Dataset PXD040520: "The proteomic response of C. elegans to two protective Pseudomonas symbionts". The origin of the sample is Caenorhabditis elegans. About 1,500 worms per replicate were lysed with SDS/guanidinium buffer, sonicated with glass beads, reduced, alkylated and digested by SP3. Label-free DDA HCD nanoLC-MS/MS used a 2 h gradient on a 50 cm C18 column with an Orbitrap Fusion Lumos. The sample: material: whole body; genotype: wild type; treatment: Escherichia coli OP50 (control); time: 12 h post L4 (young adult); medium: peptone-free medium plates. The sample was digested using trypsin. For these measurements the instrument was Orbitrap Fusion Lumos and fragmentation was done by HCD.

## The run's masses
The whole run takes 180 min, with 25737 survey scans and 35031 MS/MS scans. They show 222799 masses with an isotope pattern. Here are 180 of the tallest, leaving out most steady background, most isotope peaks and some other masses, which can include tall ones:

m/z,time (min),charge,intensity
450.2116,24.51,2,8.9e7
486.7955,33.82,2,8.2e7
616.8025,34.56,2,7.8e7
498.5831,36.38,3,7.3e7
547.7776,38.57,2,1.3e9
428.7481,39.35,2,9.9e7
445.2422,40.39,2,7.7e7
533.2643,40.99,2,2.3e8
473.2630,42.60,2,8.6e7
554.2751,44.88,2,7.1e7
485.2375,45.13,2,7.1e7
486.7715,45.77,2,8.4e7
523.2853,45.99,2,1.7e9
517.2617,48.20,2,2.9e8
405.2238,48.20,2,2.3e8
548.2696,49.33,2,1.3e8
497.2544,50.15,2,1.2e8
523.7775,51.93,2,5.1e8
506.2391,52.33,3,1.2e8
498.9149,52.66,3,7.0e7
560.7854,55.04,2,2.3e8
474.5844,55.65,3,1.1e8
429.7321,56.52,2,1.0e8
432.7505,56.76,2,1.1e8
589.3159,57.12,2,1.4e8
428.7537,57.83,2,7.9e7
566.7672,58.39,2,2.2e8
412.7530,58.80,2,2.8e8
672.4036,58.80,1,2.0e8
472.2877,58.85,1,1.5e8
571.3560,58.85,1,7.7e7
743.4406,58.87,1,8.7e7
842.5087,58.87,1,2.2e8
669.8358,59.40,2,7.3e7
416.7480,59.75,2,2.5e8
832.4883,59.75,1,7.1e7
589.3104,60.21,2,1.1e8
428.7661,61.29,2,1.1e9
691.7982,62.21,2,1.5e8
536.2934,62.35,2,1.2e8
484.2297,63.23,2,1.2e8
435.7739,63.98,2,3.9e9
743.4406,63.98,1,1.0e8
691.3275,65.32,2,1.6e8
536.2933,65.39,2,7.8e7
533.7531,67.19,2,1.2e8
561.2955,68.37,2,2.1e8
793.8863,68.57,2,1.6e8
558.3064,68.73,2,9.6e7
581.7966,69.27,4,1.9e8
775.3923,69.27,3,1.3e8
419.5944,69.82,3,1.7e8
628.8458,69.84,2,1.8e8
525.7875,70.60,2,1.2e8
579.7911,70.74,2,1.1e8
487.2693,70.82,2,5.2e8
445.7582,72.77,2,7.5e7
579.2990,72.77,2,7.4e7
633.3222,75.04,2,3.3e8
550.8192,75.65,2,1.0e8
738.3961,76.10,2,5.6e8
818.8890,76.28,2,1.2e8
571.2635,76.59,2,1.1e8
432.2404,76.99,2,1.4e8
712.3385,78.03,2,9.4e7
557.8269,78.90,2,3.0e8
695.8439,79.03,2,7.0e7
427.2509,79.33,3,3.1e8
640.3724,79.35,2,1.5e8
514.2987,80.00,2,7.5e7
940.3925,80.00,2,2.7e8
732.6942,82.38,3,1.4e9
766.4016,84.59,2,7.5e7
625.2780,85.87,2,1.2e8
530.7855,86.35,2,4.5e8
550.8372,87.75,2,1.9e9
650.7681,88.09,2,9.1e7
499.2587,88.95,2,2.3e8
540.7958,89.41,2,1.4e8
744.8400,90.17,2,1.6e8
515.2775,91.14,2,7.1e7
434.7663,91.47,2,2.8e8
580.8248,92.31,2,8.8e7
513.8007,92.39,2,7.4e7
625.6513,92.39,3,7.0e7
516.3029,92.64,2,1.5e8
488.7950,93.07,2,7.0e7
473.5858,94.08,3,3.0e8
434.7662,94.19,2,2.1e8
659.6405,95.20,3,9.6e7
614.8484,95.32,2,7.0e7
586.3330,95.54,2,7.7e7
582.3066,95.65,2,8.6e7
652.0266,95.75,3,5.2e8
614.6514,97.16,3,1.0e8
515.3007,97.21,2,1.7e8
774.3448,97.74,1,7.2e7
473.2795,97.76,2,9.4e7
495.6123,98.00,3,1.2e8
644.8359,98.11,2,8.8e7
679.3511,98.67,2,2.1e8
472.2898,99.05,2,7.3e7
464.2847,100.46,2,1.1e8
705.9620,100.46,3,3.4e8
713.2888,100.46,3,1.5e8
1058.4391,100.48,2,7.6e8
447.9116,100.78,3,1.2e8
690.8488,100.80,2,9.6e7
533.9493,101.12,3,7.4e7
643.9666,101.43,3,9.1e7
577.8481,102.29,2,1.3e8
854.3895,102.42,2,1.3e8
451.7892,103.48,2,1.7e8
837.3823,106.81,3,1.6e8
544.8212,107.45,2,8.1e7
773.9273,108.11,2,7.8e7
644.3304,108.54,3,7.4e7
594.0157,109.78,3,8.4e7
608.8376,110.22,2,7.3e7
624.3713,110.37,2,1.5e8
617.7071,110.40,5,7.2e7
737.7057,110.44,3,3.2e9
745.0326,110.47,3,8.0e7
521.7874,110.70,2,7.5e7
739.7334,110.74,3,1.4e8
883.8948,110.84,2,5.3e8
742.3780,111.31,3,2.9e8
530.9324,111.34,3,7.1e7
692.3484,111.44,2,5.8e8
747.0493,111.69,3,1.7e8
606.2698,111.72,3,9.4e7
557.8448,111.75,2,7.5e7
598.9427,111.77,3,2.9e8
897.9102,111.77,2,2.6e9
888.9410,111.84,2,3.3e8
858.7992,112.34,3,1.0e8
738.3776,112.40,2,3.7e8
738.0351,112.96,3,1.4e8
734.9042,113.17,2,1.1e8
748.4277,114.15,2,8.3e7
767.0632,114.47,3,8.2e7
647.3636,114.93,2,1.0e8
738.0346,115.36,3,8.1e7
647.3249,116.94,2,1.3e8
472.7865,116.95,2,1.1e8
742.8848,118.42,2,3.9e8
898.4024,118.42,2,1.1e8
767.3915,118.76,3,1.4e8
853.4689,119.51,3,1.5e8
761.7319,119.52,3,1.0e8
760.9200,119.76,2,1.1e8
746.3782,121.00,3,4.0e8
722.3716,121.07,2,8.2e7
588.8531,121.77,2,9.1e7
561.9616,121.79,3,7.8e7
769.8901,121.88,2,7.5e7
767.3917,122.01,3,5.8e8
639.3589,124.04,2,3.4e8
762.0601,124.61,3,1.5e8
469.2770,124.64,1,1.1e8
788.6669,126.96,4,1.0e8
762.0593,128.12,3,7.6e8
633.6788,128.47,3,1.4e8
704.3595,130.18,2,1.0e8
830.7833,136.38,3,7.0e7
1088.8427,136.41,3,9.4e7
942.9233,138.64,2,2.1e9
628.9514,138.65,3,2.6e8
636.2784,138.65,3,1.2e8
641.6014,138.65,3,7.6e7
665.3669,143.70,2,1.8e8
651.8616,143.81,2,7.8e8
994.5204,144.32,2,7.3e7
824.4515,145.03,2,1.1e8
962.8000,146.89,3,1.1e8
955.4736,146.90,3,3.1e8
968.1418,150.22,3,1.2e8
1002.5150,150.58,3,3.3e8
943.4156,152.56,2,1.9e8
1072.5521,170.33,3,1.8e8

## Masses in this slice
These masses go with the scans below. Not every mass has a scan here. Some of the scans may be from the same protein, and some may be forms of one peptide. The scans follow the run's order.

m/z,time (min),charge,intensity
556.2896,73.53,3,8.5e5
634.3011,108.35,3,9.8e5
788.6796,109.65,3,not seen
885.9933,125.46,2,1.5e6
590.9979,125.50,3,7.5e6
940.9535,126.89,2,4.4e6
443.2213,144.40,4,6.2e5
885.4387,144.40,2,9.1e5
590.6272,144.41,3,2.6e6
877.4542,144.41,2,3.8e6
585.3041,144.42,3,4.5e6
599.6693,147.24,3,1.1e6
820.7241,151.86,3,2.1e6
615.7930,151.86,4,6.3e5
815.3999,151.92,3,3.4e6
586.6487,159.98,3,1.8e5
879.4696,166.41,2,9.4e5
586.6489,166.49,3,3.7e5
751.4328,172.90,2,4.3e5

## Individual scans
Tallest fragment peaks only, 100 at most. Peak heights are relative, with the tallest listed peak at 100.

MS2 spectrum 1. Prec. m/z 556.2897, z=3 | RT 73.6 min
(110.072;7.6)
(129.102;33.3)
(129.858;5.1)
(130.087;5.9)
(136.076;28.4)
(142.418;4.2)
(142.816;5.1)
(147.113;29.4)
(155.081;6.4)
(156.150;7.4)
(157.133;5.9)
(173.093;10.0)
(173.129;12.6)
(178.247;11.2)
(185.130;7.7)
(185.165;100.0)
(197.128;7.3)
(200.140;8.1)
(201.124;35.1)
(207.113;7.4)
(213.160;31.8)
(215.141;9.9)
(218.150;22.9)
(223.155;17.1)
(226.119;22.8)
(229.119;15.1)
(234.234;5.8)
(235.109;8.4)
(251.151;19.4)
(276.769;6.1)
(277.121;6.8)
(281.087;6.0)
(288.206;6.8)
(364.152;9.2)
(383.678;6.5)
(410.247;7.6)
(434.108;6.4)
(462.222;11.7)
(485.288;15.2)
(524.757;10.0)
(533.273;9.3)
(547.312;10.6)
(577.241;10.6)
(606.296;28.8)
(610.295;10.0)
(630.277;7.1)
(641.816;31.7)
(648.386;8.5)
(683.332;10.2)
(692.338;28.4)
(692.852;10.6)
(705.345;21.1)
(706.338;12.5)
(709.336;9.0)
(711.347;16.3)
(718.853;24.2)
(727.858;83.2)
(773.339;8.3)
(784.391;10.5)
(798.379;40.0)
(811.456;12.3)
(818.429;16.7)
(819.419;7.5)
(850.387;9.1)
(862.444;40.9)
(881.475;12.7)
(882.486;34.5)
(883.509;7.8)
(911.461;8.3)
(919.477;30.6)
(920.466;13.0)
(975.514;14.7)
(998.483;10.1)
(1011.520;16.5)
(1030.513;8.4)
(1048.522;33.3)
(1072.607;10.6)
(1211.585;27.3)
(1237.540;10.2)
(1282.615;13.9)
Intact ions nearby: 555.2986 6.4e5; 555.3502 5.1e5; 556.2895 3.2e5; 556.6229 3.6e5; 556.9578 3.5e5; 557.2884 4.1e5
Ions assigned: {"147.11": "y1 +K", "218.15": "y2 +A", "462.22": "y4 +DE", "577.24": "y5 +D", "705.35": "y6 +K", "818.43": "y7 +L", "919.48": "y8 +T", "1048.52": "y9 +E", "524.76": "y9²⁺", "1211.59": "y10 +Y", "606.30": "y10²⁺", "1282.62": "y11 +A", "641.82": "y11²⁺", "692.34": "y12²⁺ +T", "727.86": "y13²⁺ +A", "784.39": "y14²⁺ +I", "213.16": "b2 +VI", "129.10": "y1-H2O", "130.09": "y1-NH3", "200.14": "y2-H2O", "201.12": "y2-NH3", "1030.51": "y9-H2O", "683.33": "y12-H2O²⁺", "718.85": "y13-H2O²⁺", "1072.61": "b10-H2O", "185.17": "a2", "155.08": "internal-AT-H2O", "157.13": "internal-IA-CO", "173.09": "internal-AT", "185.13": "internal-IA", "197.13": "internal-TL-H2O", "207.11": "internal-AY-CO", "215.14": "internal-TL", "235.11": "internal-AY", "364.15": "internal-AYE", "136.08": "imm Y"}
Proposed peptides:
1) VIATAYETLKDDEAK, confident

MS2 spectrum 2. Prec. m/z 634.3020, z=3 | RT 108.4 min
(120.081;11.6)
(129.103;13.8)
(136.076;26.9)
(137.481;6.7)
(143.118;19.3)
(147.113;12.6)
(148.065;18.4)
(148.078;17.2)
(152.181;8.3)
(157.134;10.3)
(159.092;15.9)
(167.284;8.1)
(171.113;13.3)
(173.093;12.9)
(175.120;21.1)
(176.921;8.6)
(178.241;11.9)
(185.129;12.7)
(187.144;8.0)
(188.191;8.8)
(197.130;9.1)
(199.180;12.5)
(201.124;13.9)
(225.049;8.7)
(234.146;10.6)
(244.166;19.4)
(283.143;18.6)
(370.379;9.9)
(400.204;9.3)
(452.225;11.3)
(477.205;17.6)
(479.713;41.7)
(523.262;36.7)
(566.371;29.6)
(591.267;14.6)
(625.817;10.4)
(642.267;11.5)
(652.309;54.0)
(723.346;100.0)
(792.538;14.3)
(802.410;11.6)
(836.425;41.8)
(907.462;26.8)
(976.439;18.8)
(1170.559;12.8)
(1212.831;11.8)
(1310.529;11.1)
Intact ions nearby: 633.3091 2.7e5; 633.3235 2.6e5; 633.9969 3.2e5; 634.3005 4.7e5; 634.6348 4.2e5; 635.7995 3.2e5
Ions assigned: {"175.12": "y1 +R", "452.23": "y3 +W(kyn)S", "523.26": "y4 +A", "652.31": "y5 +E", "723.35": "y6 +A", "836.43": "y7 +I", "907.46": "y8 +A", "171.11": "b2 +AV", "591.27": "b5 +C(cam)M(ox)L", "976.44": "b9-H2O", "143.12": "a2", "157.13": "internal-AI-CO", "173.09": "internal-TA", "185.13": "internal-AI", "201.12": "internal-LS", "159.09": "imm W"}
Proposed peptides:
1) AVC(cam)M(ox)LSNTTAIAEAW(kyn)SR, fairly confident

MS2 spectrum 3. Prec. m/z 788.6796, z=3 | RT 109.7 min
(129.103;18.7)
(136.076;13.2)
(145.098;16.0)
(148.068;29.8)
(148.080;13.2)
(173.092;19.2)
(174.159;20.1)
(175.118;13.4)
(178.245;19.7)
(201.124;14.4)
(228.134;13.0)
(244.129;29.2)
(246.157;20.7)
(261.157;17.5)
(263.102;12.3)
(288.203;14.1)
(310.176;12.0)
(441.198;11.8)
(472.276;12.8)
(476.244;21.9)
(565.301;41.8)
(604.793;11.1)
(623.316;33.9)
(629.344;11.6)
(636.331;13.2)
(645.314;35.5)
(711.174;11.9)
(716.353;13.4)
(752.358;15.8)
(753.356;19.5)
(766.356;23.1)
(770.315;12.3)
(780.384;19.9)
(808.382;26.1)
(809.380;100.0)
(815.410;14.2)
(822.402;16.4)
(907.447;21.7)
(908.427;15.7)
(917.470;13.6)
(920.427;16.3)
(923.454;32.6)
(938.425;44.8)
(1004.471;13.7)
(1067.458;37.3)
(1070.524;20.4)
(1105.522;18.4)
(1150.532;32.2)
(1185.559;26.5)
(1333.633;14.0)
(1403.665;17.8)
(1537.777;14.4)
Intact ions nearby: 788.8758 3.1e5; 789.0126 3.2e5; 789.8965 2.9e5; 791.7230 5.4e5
Ions assigned: {"175.12": "y1 +R", "246.16": "y2 +A", "476.24": "y4 +TE", "623.32": "y5 +F", "752.36": "y6 +E", "809.38": "y7 +G", "938.43": "y8 +E", "1067.46": "y9 +E", "645.31": "b5", "808.38": "b6 +Y", "907.45": "b7 +V", "1150.53": "b10 +GEG", "770.32": "y14-NH3²⁺", "780.38": "a6", "136.08": "imm Y"}
Proposed peptides:
1) AFVHW(kyn)YVGEGM(ox)EEGEFTEAR, fairly confident

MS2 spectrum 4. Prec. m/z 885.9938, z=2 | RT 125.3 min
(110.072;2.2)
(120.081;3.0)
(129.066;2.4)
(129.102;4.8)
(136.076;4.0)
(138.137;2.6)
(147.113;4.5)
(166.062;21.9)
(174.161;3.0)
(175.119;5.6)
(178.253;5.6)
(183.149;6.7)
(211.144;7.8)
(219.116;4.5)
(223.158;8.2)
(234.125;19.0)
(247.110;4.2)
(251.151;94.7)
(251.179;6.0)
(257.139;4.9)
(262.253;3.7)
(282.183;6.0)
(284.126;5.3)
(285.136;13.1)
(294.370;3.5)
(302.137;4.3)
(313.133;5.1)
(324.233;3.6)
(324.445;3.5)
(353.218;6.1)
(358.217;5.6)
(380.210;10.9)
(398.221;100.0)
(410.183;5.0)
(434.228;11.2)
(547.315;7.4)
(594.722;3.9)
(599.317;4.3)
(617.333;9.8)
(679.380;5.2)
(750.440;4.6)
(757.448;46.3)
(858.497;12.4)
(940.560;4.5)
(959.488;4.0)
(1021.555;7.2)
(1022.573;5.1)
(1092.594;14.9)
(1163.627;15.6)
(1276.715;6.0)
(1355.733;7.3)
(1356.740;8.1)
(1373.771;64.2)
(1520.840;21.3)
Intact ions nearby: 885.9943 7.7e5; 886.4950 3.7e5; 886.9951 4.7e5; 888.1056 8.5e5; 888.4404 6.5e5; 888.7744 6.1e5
Ions assigned: {"147.11": "y1 +K", "434.23": "y4 +SAE", "547.32": "y5 +I", "757.45": "y7 +PL", "858.50": "y8 +T", "1021.56": "y9 +Y", "1092.59": "y10 +A", "1163.63": "y11 +A", "1276.72": "y12 +L", "1373.77": "y13 +P", "1520.84": "y14 +F", "251.15": "b2 +IH", "398.22": "b3 +F", "750.44": "b7", "129.10": "y1-H2O", "1356.74": "y13-NH3", "380.21": "b3-H2O", "223.16": "a2", "183.15": "internal-PL-CO", "211.14": "internal-PL", "257.14": "internal-HF-CO", "282.18": "internal-PLA", "285.14": "internal-HF", "353.22": "internal-PLAA", "617.33": "internal-PLAAYT", "110.07": "imm H", "120.08": "imm F", "136.08": "imm Y"}
Proposed peptides:
1) IHFPLAAYTPLISAEK, confident

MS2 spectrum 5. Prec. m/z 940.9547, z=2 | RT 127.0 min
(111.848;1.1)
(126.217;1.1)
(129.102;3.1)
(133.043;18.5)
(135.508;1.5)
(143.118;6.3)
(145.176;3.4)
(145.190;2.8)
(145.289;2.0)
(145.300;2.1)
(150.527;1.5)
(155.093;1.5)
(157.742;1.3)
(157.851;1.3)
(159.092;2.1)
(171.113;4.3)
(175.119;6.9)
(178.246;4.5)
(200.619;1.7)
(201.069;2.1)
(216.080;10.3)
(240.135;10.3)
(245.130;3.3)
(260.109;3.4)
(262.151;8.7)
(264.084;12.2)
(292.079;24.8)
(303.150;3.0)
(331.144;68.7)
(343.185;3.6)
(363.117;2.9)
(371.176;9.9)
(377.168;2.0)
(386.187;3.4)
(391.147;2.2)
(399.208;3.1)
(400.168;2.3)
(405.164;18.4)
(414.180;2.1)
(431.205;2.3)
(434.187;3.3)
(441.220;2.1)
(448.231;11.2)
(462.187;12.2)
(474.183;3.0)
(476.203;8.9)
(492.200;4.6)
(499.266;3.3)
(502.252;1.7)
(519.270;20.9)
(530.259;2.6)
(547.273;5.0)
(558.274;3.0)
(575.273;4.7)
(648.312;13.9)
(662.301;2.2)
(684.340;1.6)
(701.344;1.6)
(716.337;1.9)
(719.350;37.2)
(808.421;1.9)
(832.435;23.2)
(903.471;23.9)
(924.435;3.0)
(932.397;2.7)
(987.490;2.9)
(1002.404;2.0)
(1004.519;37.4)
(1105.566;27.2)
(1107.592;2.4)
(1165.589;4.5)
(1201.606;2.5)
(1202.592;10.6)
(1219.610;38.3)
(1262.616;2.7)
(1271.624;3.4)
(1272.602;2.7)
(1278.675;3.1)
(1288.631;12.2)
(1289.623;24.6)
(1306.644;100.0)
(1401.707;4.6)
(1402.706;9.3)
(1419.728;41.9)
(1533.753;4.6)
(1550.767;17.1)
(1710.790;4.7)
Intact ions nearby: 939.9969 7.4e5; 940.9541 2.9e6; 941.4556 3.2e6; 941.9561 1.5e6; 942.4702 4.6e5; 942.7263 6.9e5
Ions assigned: {"175.12": "y1 +R", "262.15": "y2 +S", "448.23": "y3 +W", "519.27": "y4 +A", "648.31": "y5 +E", "719.35": "y6 +A", "832.44": "y7 +I", "903.47": "y8 +A", "1004.52": "y9 +T", "1105.57": "y10 +T", "1219.61": "y11 +N", "1306.64": "y12 +S", "1419.73": "y13 +L", "1550.77": "y14 +M", "1710.79": "y15 +C(cam)", "171.11": "b2 +AV", "331.14": "b3 +C(cam)", "462.19": "b4 +M", "575.27": "b5 +L", "662.30": "b6 +S", "431.21": "y3-NH3", "701.34": "y6-H2O", "987.49": "y9-NH3", "1201.61": "y11-H2O", "1202.59": "y11-NH3", "1288.63": "y12-H2O", "1289.62": "y12-NH3", "1401.71": "y13-H2O", "1402.71": "y13-NH3", "1533.75": "y14-NH3", "143.12": "a2", "303.15": "a3", "547.27": "a5", "260.11": "internal-VC(cam)", "264.08": "internal-C(cam)M-CO", "292.08": "internal-C(cam)M", "391.15": "internal-VC(cam)M", "405.16": "internal-C(cam)ML", "492.20": "internal-C(cam)MLS", "133.04": "imm C(cam)", "159.09": "imm W"}
Proposed peptides:
1) AVC(cam)MLSNTTAIAEAWSR, confident

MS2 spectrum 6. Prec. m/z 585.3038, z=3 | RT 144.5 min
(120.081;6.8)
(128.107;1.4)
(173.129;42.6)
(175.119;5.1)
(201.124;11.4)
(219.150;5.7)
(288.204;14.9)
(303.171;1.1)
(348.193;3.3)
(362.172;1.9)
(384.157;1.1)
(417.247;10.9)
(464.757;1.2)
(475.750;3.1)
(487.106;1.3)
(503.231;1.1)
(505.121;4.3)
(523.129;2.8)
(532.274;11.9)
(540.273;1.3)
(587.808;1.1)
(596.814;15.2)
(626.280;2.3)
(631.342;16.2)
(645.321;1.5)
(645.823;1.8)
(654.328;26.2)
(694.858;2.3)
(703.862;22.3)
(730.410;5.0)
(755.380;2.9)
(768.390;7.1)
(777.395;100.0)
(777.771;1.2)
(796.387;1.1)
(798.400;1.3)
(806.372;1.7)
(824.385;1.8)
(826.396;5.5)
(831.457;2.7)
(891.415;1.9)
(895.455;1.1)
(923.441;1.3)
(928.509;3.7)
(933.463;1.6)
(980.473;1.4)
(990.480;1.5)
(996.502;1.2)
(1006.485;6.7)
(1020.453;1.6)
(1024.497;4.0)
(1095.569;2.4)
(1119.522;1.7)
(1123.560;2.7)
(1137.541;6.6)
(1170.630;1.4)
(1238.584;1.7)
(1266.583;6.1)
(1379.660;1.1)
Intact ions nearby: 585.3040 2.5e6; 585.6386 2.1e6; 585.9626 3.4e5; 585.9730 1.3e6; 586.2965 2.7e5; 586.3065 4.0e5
Ions assigned: {"175.12": "y1 +R", "288.20": "y2 +I", "417.25": "y3 +E", "532.27": "y4 +D", "631.34": "y5 +V", "730.41": "y6 +V", "831.46": "y7 +T", "928.51": "y8 +P", "464.76": "y8²⁺", "540.27": "y9²⁺ +E(na)", "596.81": "y10²⁺ +L", "654.33": "y11²⁺ +D", "703.86": "y12²⁺ +V", "777.40": "y13²⁺ +F", "201.12": "b2 +SI", "348.19": "b3 +F", "826.40": "b7", "923.44": "b8 +P", "1024.50": "b9 +T", "1123.56": "b10 +V", "587.81": "y10-H2O²⁺", "645.32": "y11-H2O²⁺", "694.86": "y12-H2O²⁺", "768.39": "y13-H2O²⁺", "1006.49": "b9-H2O", "173.13": "a2", "798.40": "a7", "895.46": "a8", "996.50": "a9", "1095.57": "a10", "362.17": "internal-FVD", "120.08": "imm F", "645.82": "y11-H2O²⁺ isotope"}
Proposed peptides:
1) SIFVDLEPTVVDEIR, carrying a sodium ion in place of a proton (+21.982 Da) at an undetermined site, fairly confident

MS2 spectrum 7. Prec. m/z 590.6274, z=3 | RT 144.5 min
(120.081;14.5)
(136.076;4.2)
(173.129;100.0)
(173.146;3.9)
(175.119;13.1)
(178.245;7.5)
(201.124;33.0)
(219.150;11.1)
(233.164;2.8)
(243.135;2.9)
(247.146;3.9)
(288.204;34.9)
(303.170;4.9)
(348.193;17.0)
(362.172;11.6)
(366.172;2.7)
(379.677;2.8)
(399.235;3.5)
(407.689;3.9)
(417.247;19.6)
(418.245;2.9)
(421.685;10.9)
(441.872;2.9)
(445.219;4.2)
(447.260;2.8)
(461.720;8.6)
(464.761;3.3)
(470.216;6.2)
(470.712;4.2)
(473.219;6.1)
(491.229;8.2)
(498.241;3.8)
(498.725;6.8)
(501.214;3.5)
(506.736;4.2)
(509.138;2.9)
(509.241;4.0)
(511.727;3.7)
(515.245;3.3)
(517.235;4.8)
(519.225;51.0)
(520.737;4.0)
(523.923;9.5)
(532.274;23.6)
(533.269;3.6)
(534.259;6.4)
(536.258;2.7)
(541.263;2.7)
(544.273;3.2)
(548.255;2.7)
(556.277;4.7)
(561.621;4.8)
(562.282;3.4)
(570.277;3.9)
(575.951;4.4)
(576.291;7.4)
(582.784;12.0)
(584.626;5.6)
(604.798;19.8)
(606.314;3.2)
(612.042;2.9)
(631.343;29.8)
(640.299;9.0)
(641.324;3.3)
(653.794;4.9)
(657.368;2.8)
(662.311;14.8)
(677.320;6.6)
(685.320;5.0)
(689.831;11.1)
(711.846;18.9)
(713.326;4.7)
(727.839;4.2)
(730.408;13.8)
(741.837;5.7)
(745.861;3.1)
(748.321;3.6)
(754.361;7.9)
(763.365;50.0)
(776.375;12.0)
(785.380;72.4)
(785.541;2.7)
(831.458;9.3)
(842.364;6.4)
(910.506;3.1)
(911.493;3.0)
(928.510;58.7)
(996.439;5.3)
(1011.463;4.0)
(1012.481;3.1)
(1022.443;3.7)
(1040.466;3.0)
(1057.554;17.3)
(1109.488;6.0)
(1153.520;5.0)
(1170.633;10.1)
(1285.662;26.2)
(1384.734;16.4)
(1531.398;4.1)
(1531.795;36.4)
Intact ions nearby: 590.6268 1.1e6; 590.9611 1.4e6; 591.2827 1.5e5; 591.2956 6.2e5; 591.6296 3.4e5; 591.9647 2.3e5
Against scan 6, the neutral mass is about 15.97 Da heavier. Shared peaks include that scan's y2, y3, y4, y5, y6, y7, y8 and y8²⁺. Moved by the same mass, divided by the ion's charge: scan 6's b7 to 842.36, b9 to 1040.47, y11²⁺ to 662.31, y12²⁺ to 711.85, y13²⁺ to 785.38.
Ions assigned: {"175.12": "y1 +R", "288.20": "y2 +I", "417.25": "y3 +E", "532.27": "y4 +D", "631.34": "y5 +V", "730.41": "y6 +V", "831.46": "y7 +T", "928.51": "y8 +P", "464.76": "y8²⁺", "1057.55": "y9 +E", "1170.63": "y10 +L", "662.31": "y11²⁺ +D(k)", "711.85": "y12²⁺ +V", "785.38": "y13²⁺ +F", "523.92": "y13³⁺", "561.62": "y14³⁺ +I", "201.12": "b2 +SI", "348.19": "b3 +F", "447.26": "b4 +V", "713.33": "b6 +D(k)L", "842.36": "b7 +E", "1040.47": "b9 +PT", "399.24": "y3-H2O", "515.25": "y4-NH3", "910.51": "y8-H2O", "911.49": "y8-NH3", "653.79": "y11-NH3²⁺", "776.38": "y13-H2O²⁺", "1022.44": "b9-H2O", "173.13": "a2", "1012.48": "a9", "584.63": "prec-H2O³⁺", "219.15": "internal-FV-CO", "243.14": "internal-LE", "247.15": "internal-FV", "120.08": "imm F"}
Proposed peptides:
1) SIFVDLEPTVVDEIR with a potassium ion in place of a proton (+37.956 Da); the site is not settled, fairly confident

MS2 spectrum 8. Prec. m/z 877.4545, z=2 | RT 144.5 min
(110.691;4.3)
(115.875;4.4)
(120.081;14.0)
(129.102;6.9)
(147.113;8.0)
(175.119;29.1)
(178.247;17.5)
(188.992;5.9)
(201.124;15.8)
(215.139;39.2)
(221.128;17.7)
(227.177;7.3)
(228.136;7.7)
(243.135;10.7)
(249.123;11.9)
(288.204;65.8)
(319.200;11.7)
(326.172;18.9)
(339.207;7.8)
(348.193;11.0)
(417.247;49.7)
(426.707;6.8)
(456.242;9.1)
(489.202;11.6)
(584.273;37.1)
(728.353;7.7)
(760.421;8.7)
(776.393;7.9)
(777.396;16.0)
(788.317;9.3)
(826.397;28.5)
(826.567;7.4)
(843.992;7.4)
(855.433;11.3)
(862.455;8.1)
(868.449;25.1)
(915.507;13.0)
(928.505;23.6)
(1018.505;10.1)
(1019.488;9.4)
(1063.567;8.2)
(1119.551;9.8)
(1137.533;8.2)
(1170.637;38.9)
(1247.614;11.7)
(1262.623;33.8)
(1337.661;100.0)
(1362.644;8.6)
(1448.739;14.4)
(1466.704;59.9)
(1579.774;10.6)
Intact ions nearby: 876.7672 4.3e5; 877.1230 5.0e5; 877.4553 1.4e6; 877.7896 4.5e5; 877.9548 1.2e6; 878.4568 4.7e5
The same neutral mass as scan 6, in a different charge state and at about the same time. A modification may sit on another residue here, which would move the fragments between the two sites. The peaks in common include scan 6's b2, b3, b7, y1, y2, y3, y8 and y13²⁺.
Ions assigned: {"175.12": "y1 +R", "288.20": "y2 +I", "417.25": "y3 +E", "928.51": "y8", "1170.64": "y10 +LE", "777.40": "y13²⁺ +FVD(na)", "201.12": "b2 +SI", "348.19": "b3 +F", "584.27": "b5 +VD(na)", "826.40": "b7 +LE", "1337.66": "b12", "1466.70": "b13 +E", "1579.77": "b14 +I", "456.24": "y8-NH3²⁺", "868.45": "prec-H2O²⁺", "215.14": "internal-LE-CO", "243.14": "internal-LE", "120.08": "imm F"}
Proposed peptides:
1) SIFVDLEPTVVDEIR with a sodium ion in place of a proton (+21.982 Da); the site is not settled, fairly confident

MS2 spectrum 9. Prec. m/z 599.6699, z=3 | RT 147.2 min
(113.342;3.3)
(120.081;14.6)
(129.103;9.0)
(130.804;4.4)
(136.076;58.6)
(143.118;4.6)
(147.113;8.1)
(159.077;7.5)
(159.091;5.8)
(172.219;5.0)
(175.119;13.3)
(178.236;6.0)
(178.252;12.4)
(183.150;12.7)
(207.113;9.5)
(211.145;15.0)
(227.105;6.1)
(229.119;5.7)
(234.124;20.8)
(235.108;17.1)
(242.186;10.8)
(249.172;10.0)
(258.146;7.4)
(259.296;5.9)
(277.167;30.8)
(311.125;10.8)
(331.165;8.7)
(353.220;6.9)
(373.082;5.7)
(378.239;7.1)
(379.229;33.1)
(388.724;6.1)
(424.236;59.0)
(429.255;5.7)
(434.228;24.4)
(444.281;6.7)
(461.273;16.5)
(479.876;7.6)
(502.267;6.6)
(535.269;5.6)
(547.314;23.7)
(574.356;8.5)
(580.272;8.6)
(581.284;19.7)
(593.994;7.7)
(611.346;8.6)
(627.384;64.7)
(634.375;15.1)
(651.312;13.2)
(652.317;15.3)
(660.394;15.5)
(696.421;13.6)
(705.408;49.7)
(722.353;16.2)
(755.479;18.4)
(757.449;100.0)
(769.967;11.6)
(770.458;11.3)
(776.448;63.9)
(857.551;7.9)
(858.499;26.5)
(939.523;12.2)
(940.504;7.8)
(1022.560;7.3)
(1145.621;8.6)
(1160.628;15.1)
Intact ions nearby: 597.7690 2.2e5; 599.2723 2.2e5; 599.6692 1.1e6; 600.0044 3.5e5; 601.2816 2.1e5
Relative to scan 4, this peptide measures about 26.01 Da heavier. The peaks in common include that scan's y1, y4, y5, y7 and y8. Shifted by that mass: that scan's b2 to 277.17, b3 to 424.24, b7 to 776.45.
Ions assigned: {"147.11": "y1 +K", "434.23": "y4 +SAE", "547.31": "y5 +I", "660.39": "y6 +L", "757.45": "y7 +P", "379.23": "y7²⁺", "858.50": "y8 +T", "277.17": "b2 +(+26)-IH", "424.24": "b3 +F", "634.38": "b5 +PL", "705.41": "b6 +A", "776.45": "b7 +A", "388.72": "b7²⁺", "939.52": "b8 +Y", "129.10": "y1-H2O", "258.15": "y2-H2O", "1145.62": "y11-H2O", "1022.56": "b9-H2O", "249.17": "a2", "593.99": "prec-NH3³⁺", "159.08": "internal-SA", "183.15": "internal-PL-CO", "207.11": "internal-AY-CO", "211.15": "internal-PL", "235.11": "internal-AY", "353.22": "internal-PLAA", "611.35": "internal-PLISAE", "120.08": "imm F", "136.08": "imm Y"}
Proposed peptides:
1) (+26)-IHFPLAAYTPLISAEK, fairly confident

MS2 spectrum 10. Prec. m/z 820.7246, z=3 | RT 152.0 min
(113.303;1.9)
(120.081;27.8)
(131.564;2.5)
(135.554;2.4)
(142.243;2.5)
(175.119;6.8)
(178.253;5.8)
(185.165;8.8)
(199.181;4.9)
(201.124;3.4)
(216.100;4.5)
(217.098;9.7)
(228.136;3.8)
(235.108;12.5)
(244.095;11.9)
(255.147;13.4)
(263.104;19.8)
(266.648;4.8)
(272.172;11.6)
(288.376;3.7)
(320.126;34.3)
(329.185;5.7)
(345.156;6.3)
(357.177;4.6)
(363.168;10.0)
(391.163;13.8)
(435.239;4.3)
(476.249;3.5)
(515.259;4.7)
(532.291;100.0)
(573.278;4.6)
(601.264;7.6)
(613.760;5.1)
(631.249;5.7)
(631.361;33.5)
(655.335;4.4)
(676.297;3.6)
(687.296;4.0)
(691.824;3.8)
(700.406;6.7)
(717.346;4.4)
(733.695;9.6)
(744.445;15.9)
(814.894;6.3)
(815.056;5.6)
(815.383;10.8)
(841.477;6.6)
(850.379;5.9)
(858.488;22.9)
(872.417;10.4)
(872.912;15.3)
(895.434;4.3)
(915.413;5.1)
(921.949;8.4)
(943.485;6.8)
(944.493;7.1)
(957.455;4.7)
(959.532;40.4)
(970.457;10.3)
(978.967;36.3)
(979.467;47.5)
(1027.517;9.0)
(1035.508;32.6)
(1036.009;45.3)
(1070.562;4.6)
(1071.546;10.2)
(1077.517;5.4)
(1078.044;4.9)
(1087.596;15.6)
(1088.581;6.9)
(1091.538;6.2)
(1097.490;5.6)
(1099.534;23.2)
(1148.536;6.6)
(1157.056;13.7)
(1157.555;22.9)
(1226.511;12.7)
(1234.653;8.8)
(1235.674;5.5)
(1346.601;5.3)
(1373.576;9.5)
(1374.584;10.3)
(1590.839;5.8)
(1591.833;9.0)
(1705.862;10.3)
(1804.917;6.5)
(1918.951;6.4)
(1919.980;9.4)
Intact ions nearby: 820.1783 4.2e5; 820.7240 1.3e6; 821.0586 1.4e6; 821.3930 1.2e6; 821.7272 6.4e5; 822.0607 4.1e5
Ions assigned: {"175.12": "y1 +R", "272.17": "y2 +P", "435.24": "y3 +Y", "532.29": "y4 +P", "266.65": "y4²⁺", "631.36": "y5 +V", "744.45": "y6 +L", "858.49": "y7 +N", "959.53": "y8 +T", "1087.60": "y9 +Q", "1234.65": "y10 +F", "814.89": "y13²⁺ +LNE(k)", "872.42": "y14²⁺ +D", "921.95": "y15²⁺ +V", "978.97": "y16²⁺ +N", "1035.51": "y17²⁺ +L", "1099.53": "y19²⁺ +GA", "1157.06": "y20²⁺ +D", "263.10": "b2 +FD", "320.13": "b3 +G", "391.16": "b4 +A", "1226.51": "b11", "1373.58": "b12 +F", "255.15": "y2-NH3", "515.26": "y4-NH3", "1070.56": "y9-NH3", "970.46": "y16-NH3²⁺", "1148.54": "y20-NH3²⁺", "601.26": "b6-NH3", "235.11": "a2", "363.17": "a4", "815.06": "prec-NH3³⁺", "216.10": "internal-TN", "228.14": "internal-LN", "244.10": "internal-DGA", "329.19": "internal-TNL", "357.18": "internal-DGAL", "120.08": "imm F", "815.38": "prec-NH3³⁺ isotope", "872.91": "y14²⁺ isotope", "979.47": "y16²⁺ isotope", "1036.01": "y17²⁺ isotope", "1157.56": "y20²⁺ isotope", "1374.58": "b12 isotope"}
Proposed peptides:
1) FDGALNVDLNEFQTNLVPYPR + a potassium ion in place of a proton (+37.956 Da) (site open), fairly confident

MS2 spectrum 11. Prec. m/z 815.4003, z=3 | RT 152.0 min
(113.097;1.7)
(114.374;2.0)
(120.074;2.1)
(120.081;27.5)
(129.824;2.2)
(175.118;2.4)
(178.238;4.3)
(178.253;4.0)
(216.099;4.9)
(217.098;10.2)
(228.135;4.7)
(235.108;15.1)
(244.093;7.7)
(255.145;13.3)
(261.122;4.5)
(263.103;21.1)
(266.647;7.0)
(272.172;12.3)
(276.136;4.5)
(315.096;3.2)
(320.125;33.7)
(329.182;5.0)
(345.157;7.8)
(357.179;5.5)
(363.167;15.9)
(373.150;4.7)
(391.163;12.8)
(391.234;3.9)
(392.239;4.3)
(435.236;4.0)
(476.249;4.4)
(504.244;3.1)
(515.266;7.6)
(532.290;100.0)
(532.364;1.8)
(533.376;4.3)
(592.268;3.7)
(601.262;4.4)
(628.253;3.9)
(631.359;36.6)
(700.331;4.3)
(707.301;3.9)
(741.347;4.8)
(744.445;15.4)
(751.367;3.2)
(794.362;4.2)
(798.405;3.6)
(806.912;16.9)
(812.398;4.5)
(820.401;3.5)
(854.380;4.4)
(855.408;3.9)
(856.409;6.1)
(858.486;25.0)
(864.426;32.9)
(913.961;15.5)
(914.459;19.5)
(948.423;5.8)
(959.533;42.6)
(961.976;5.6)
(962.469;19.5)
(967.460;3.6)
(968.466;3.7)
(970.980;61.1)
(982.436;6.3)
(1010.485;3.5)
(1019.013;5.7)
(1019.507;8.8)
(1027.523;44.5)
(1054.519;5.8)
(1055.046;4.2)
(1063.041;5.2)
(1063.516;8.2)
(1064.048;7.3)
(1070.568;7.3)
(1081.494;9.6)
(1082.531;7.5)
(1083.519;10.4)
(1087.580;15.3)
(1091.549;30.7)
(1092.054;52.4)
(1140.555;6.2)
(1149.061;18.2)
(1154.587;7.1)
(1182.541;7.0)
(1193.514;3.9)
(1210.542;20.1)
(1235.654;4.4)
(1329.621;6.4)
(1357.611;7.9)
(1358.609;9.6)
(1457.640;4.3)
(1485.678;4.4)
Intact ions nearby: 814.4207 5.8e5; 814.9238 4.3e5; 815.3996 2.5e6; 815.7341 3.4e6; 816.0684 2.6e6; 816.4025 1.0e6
Compared with scan 10, this peptide measures about 15.97 Da lighter. The peaks in common include scan 10's y2, y3, y4, y4²⁺, y5, y6, y7 and y8. Moved by the same mass, divided by the ion's charge: that scan's b11 to 1210.54, b12 to 1357.61, y14²⁺ to 864.43, y15²⁺ to 913.96, y16²⁺ to 970.98.
Ions assigned: {"175.12": "y1 +R", "272.17": "y2 +P", "435.24": "y3 +Y", "532.29": "y4 +P", "266.65": "y4²⁺", "631.36": "y5 +V", "744.45": "y6 +L", "858.49": "y7 +N", "959.53": "y8 +T", "864.43": "y14²⁺", "913.96": "y15²⁺ +V", "970.98": "y16²⁺ +N", "1027.52": "y17²⁺ +L", "1063.04": "y18²⁺ +A", "1091.55": "y19²⁺ +G", "1149.06": "y20²⁺ +D", "263.10": "b2 +FD", "320.13": "b3 +G", "391.16": "b4 +A", "504.24": "b5 +L", "967.46": "b9", "1081.49": "b10 +N", "1210.54": "b11 +E", "1357.61": "b12 +F", "1485.68": "b13 +Q", "255.15": "y2-NH3", "515.27": "y4-NH3", "1070.57": "y9-NH3", "961.98": "y16-H2O²⁺", "962.47": "y16-NH3²⁺", "1019.01": "y17-NH3²⁺", "1054.52": "y18-NH3²⁺", "1140.56": "y20-NH3²⁺", "373.15": "b4-H2O", "601.26": "b6-NH3", "700.33": "b7-NH3", "1193.51": "b11-NH3", "235.11": "a2", "363.17": "a4", "476.25": "a5", "1182.54": "a11", "1329.62": "a12", "216.10": "internal-TN", "228.14": "internal-LN", "244.09": "internal-NE", "261.12": "internal-PY", "276.14": "internal-FQ", "329.18": "internal-TNL", "357.18": "internal-LNE", "120.08": "imm F", "914.46": "y15²⁺ isotope", "968.47": "b9 isotope", "1019.51": "y17-NH3²⁺ isotope", "1092.05": "y19²⁺ isotope", "1358.61": "b12 isotope"}
Proposed peptides:
1) FDGALNVDLNEFQTNLVPYPR with a sodium ion in place of a proton (+21.982 Da); the site is not settled, fairly confident

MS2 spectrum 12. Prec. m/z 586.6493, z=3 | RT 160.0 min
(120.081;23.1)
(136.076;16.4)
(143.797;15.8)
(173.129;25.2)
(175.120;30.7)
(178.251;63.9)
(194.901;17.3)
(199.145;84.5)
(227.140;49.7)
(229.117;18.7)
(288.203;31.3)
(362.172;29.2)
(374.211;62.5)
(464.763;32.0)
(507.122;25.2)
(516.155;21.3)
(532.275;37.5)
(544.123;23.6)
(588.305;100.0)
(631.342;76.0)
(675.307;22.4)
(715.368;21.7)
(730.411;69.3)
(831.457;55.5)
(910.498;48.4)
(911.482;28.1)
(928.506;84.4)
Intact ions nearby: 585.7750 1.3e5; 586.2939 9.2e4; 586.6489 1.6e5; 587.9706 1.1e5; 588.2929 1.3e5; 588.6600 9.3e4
Relative to scan 8, the neutral mass is about 4.03 Da heavier. Shared peaks include scan 8's y1, y2 and y8. Shifted by that mass: that scan's b5 to 588.31.
Ions assigned: {"175.12": "y1 +R", "288.20": "y2 +I", "532.28": "y4 +DE", "631.34": "y5 +V", "730.41": "y6 +V", "831.46": "y7 +T", "928.51": "y8 +P", "464.76": "y8²⁺", "227.14": "b2 +(+26)-SI", "374.21": "b3 +F", "588.31": "b5 +VD", "910.50": "y8-H2O", "911.48": "y8-NH3", "199.15": "a2", "229.12": "internal-DL", "362.17": "internal-FVD", "120.08": "imm F"}
Proposed peptides:
1) (+26)-SIFVDLEPTVVDEIR, fairly confident

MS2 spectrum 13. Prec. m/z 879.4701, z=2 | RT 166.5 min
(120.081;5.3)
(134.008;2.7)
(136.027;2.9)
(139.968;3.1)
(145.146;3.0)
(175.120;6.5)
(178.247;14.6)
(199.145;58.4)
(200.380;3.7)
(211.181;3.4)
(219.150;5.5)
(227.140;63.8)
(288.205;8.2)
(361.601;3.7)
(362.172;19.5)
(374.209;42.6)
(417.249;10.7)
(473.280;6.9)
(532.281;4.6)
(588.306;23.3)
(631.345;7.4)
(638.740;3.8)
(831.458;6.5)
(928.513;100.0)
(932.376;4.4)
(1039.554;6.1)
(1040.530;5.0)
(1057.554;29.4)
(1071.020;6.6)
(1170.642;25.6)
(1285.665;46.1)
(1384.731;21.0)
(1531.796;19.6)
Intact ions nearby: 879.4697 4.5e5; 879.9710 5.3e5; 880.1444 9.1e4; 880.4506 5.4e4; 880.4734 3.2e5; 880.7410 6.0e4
The same neutral mass as scan 12, in a different charge state, but 6 min later. Shared peaks include that scan's b3, b5, y1, y2, y4, y5, y7 and y8.
Ions assigned: {"175.12": "y1 +R", "288.21": "y2 +I", "417.25": "y3 +E", "532.28": "y4 +D", "631.35": "y5 +V", "831.46": "y7 +TV", "928.51": "y8 +P", "1057.55": "y9 +E", "1170.64": "y10 +L", "1285.67": "y11 +D", "1384.73": "y12 +V", "1531.80": "y13 +F", "227.14": "b2 +(+26)-SI", "374.21": "b3 +F", "473.28": "b4 +V", "588.31": "b5 +D", "1039.55": "y9-H2O", "1040.53": "y9-NH3", "199.15": "a2", "362.17": "internal-FVD", "120.08": "imm F"}
Proposed peptides:
1) (+26)-SIFVDLEPTVVDEIR, fairly confident

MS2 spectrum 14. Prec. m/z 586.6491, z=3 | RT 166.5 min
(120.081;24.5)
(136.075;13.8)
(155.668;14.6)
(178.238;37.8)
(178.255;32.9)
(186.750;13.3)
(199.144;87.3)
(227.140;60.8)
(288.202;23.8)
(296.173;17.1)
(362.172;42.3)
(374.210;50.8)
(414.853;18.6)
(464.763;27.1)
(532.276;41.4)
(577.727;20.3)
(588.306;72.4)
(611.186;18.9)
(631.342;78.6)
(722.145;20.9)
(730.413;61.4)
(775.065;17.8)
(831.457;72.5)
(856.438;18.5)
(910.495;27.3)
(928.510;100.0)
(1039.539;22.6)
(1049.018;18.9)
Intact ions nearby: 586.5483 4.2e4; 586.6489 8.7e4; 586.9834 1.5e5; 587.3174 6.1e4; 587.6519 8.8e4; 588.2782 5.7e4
Same neutral mass as scan 13, in a different charge state and at about the same time. Recurring here: scan 13's b2, b3, b5, y2, y4, y5, y7 and y8.
Ions assigned: {"288.20": "y2 +IR", "532.28": "y4 +DE", "631.34": "y5 +V", "730.41": "y6 +V", "831.46": "y7 +T", "928.51": "y8 +P", "464.76": "y8²⁺", "227.14": "b2 +(+26)-SI", "374.21": "b3 +F", "588.31": "b5 +VD", "910.50": "y8-H2O", "1039.54": "y9-H2O", "199.14": "a2", "362.17": "internal-FVD", "120.08": "imm F"}
Proposed peptides:
1) (+26)-SIFVDLEPTVVDEIR, fairly confident

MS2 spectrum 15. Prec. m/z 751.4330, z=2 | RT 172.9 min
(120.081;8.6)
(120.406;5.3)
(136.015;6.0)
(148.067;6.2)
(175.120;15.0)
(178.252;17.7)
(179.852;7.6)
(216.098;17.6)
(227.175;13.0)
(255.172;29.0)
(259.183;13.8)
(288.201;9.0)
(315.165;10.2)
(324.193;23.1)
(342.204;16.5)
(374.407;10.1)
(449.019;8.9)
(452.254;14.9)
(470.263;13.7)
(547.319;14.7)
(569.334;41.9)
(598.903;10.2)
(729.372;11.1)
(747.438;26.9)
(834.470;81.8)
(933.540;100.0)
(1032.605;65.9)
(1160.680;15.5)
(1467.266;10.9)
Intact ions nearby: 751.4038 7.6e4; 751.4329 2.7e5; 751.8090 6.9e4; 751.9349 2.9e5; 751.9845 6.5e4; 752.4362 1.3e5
Ions assigned: {"175.12": "y1 +R", "288.20": "y2 +L", "547.32": "y5 +TAS", "747.44": "y7 +SI", "834.47": "y8 +S", "933.54": "y9 +V", "1032.61": "y10 +V", "1160.68": "y11 +Q", "255.17": "b2 +(fo)-II", "342.20": "b3 +S", "470.26": "b4 +Q", "569.33": "b5 +V", "324.19": "b3-H2O", "452.25": "b4-H2O", "227.18": "a2", "216.10": "internal-SQ", "315.17": "internal-SQV"}
Proposed peptides:
1) (fo)-IISQVVSSITASLR, fairly confident

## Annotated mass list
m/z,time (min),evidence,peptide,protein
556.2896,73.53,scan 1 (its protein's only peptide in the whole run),VIATAYETLKDDEAK,dnj-2 (rests on one peptide)
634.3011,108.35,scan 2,AVC(cam)M(ox)LSNTTAIAEAW(kyn)SR,tba-2
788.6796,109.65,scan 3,AFVHW(kyn)YVGEGM(ox)EEGEFTEAR,tba-2
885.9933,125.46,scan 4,IHFPLAAYTPLISAEK,tba-2
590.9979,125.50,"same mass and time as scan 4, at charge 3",IHFPLAAYTPLISAEK,tba-2
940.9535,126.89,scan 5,AVC(cam)MLSNTTAIAEAWSR,tba-2
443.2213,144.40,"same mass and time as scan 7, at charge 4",SIFVDLEPTVVDEIR + a potassium ion in place of a proton (+37.956 Da) (site open),tba-2
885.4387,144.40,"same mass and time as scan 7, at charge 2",SIFVDLEPTVVDEIR with a potassium ion in place of a proton (+37.956 Da); the site is not settled,tba-2
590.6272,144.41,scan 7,SIFVDLEPTVVDEIR + a potassium ion in place of a proton (+37.956 Da) (site open),tba-2
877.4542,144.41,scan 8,"SIFVDLEPTVVDEIR and a sodium ion in place of a proton (+21.982 Da), position not fixed by the fragments",tba-2
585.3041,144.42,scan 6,"SIFVDLEPTVVDEIR, carrying a sodium ion in place of a proton (+21.982 Da) at an undetermined site",tba-2
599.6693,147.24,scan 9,(+26)-IHFPLAAYTPLISAEK,tba-2
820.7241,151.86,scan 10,"FDGALNVDLNEFQTNLVPYPR, carrying a potassium ion in place of a proton (+37.956 Da) at an undetermined site",tba-2 (or a close relative)
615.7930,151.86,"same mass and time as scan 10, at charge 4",FDGALNVDLNEFQTNLVPYPR + a potassium ion in place of a proton (+37.956 Da) (site open),tba-2 (or a close relative)
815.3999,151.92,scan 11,FDGALNVDLNEFQTNLVPYPR with a sodium ion in place of a proton (+21.982 Da) (unlocalised),tba-2 (or a close relative)
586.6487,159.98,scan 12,(+26)-SIFVDLEPTVVDEIR,tba-2
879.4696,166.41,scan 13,(+26)-SIFVDLEPTVVDEIR,tba-2
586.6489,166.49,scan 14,(+26)-SIFVDLEPTVVDEIR,tba-2
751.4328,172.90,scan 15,(fo)-IISQVVSSITASLR,tba-2

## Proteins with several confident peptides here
- Scans 2, 3, 4, 5, 6, 7, 8, 9, 10, 11, 12, 13, 14 and 15: 6 peptides of Tubulin alpha-2 chain (tba-2, P34690). These scans cover residues 63-77, 228-278, 372-388 and 401-420 of its 448 residues. 1 of the peptides could also come from a close relative.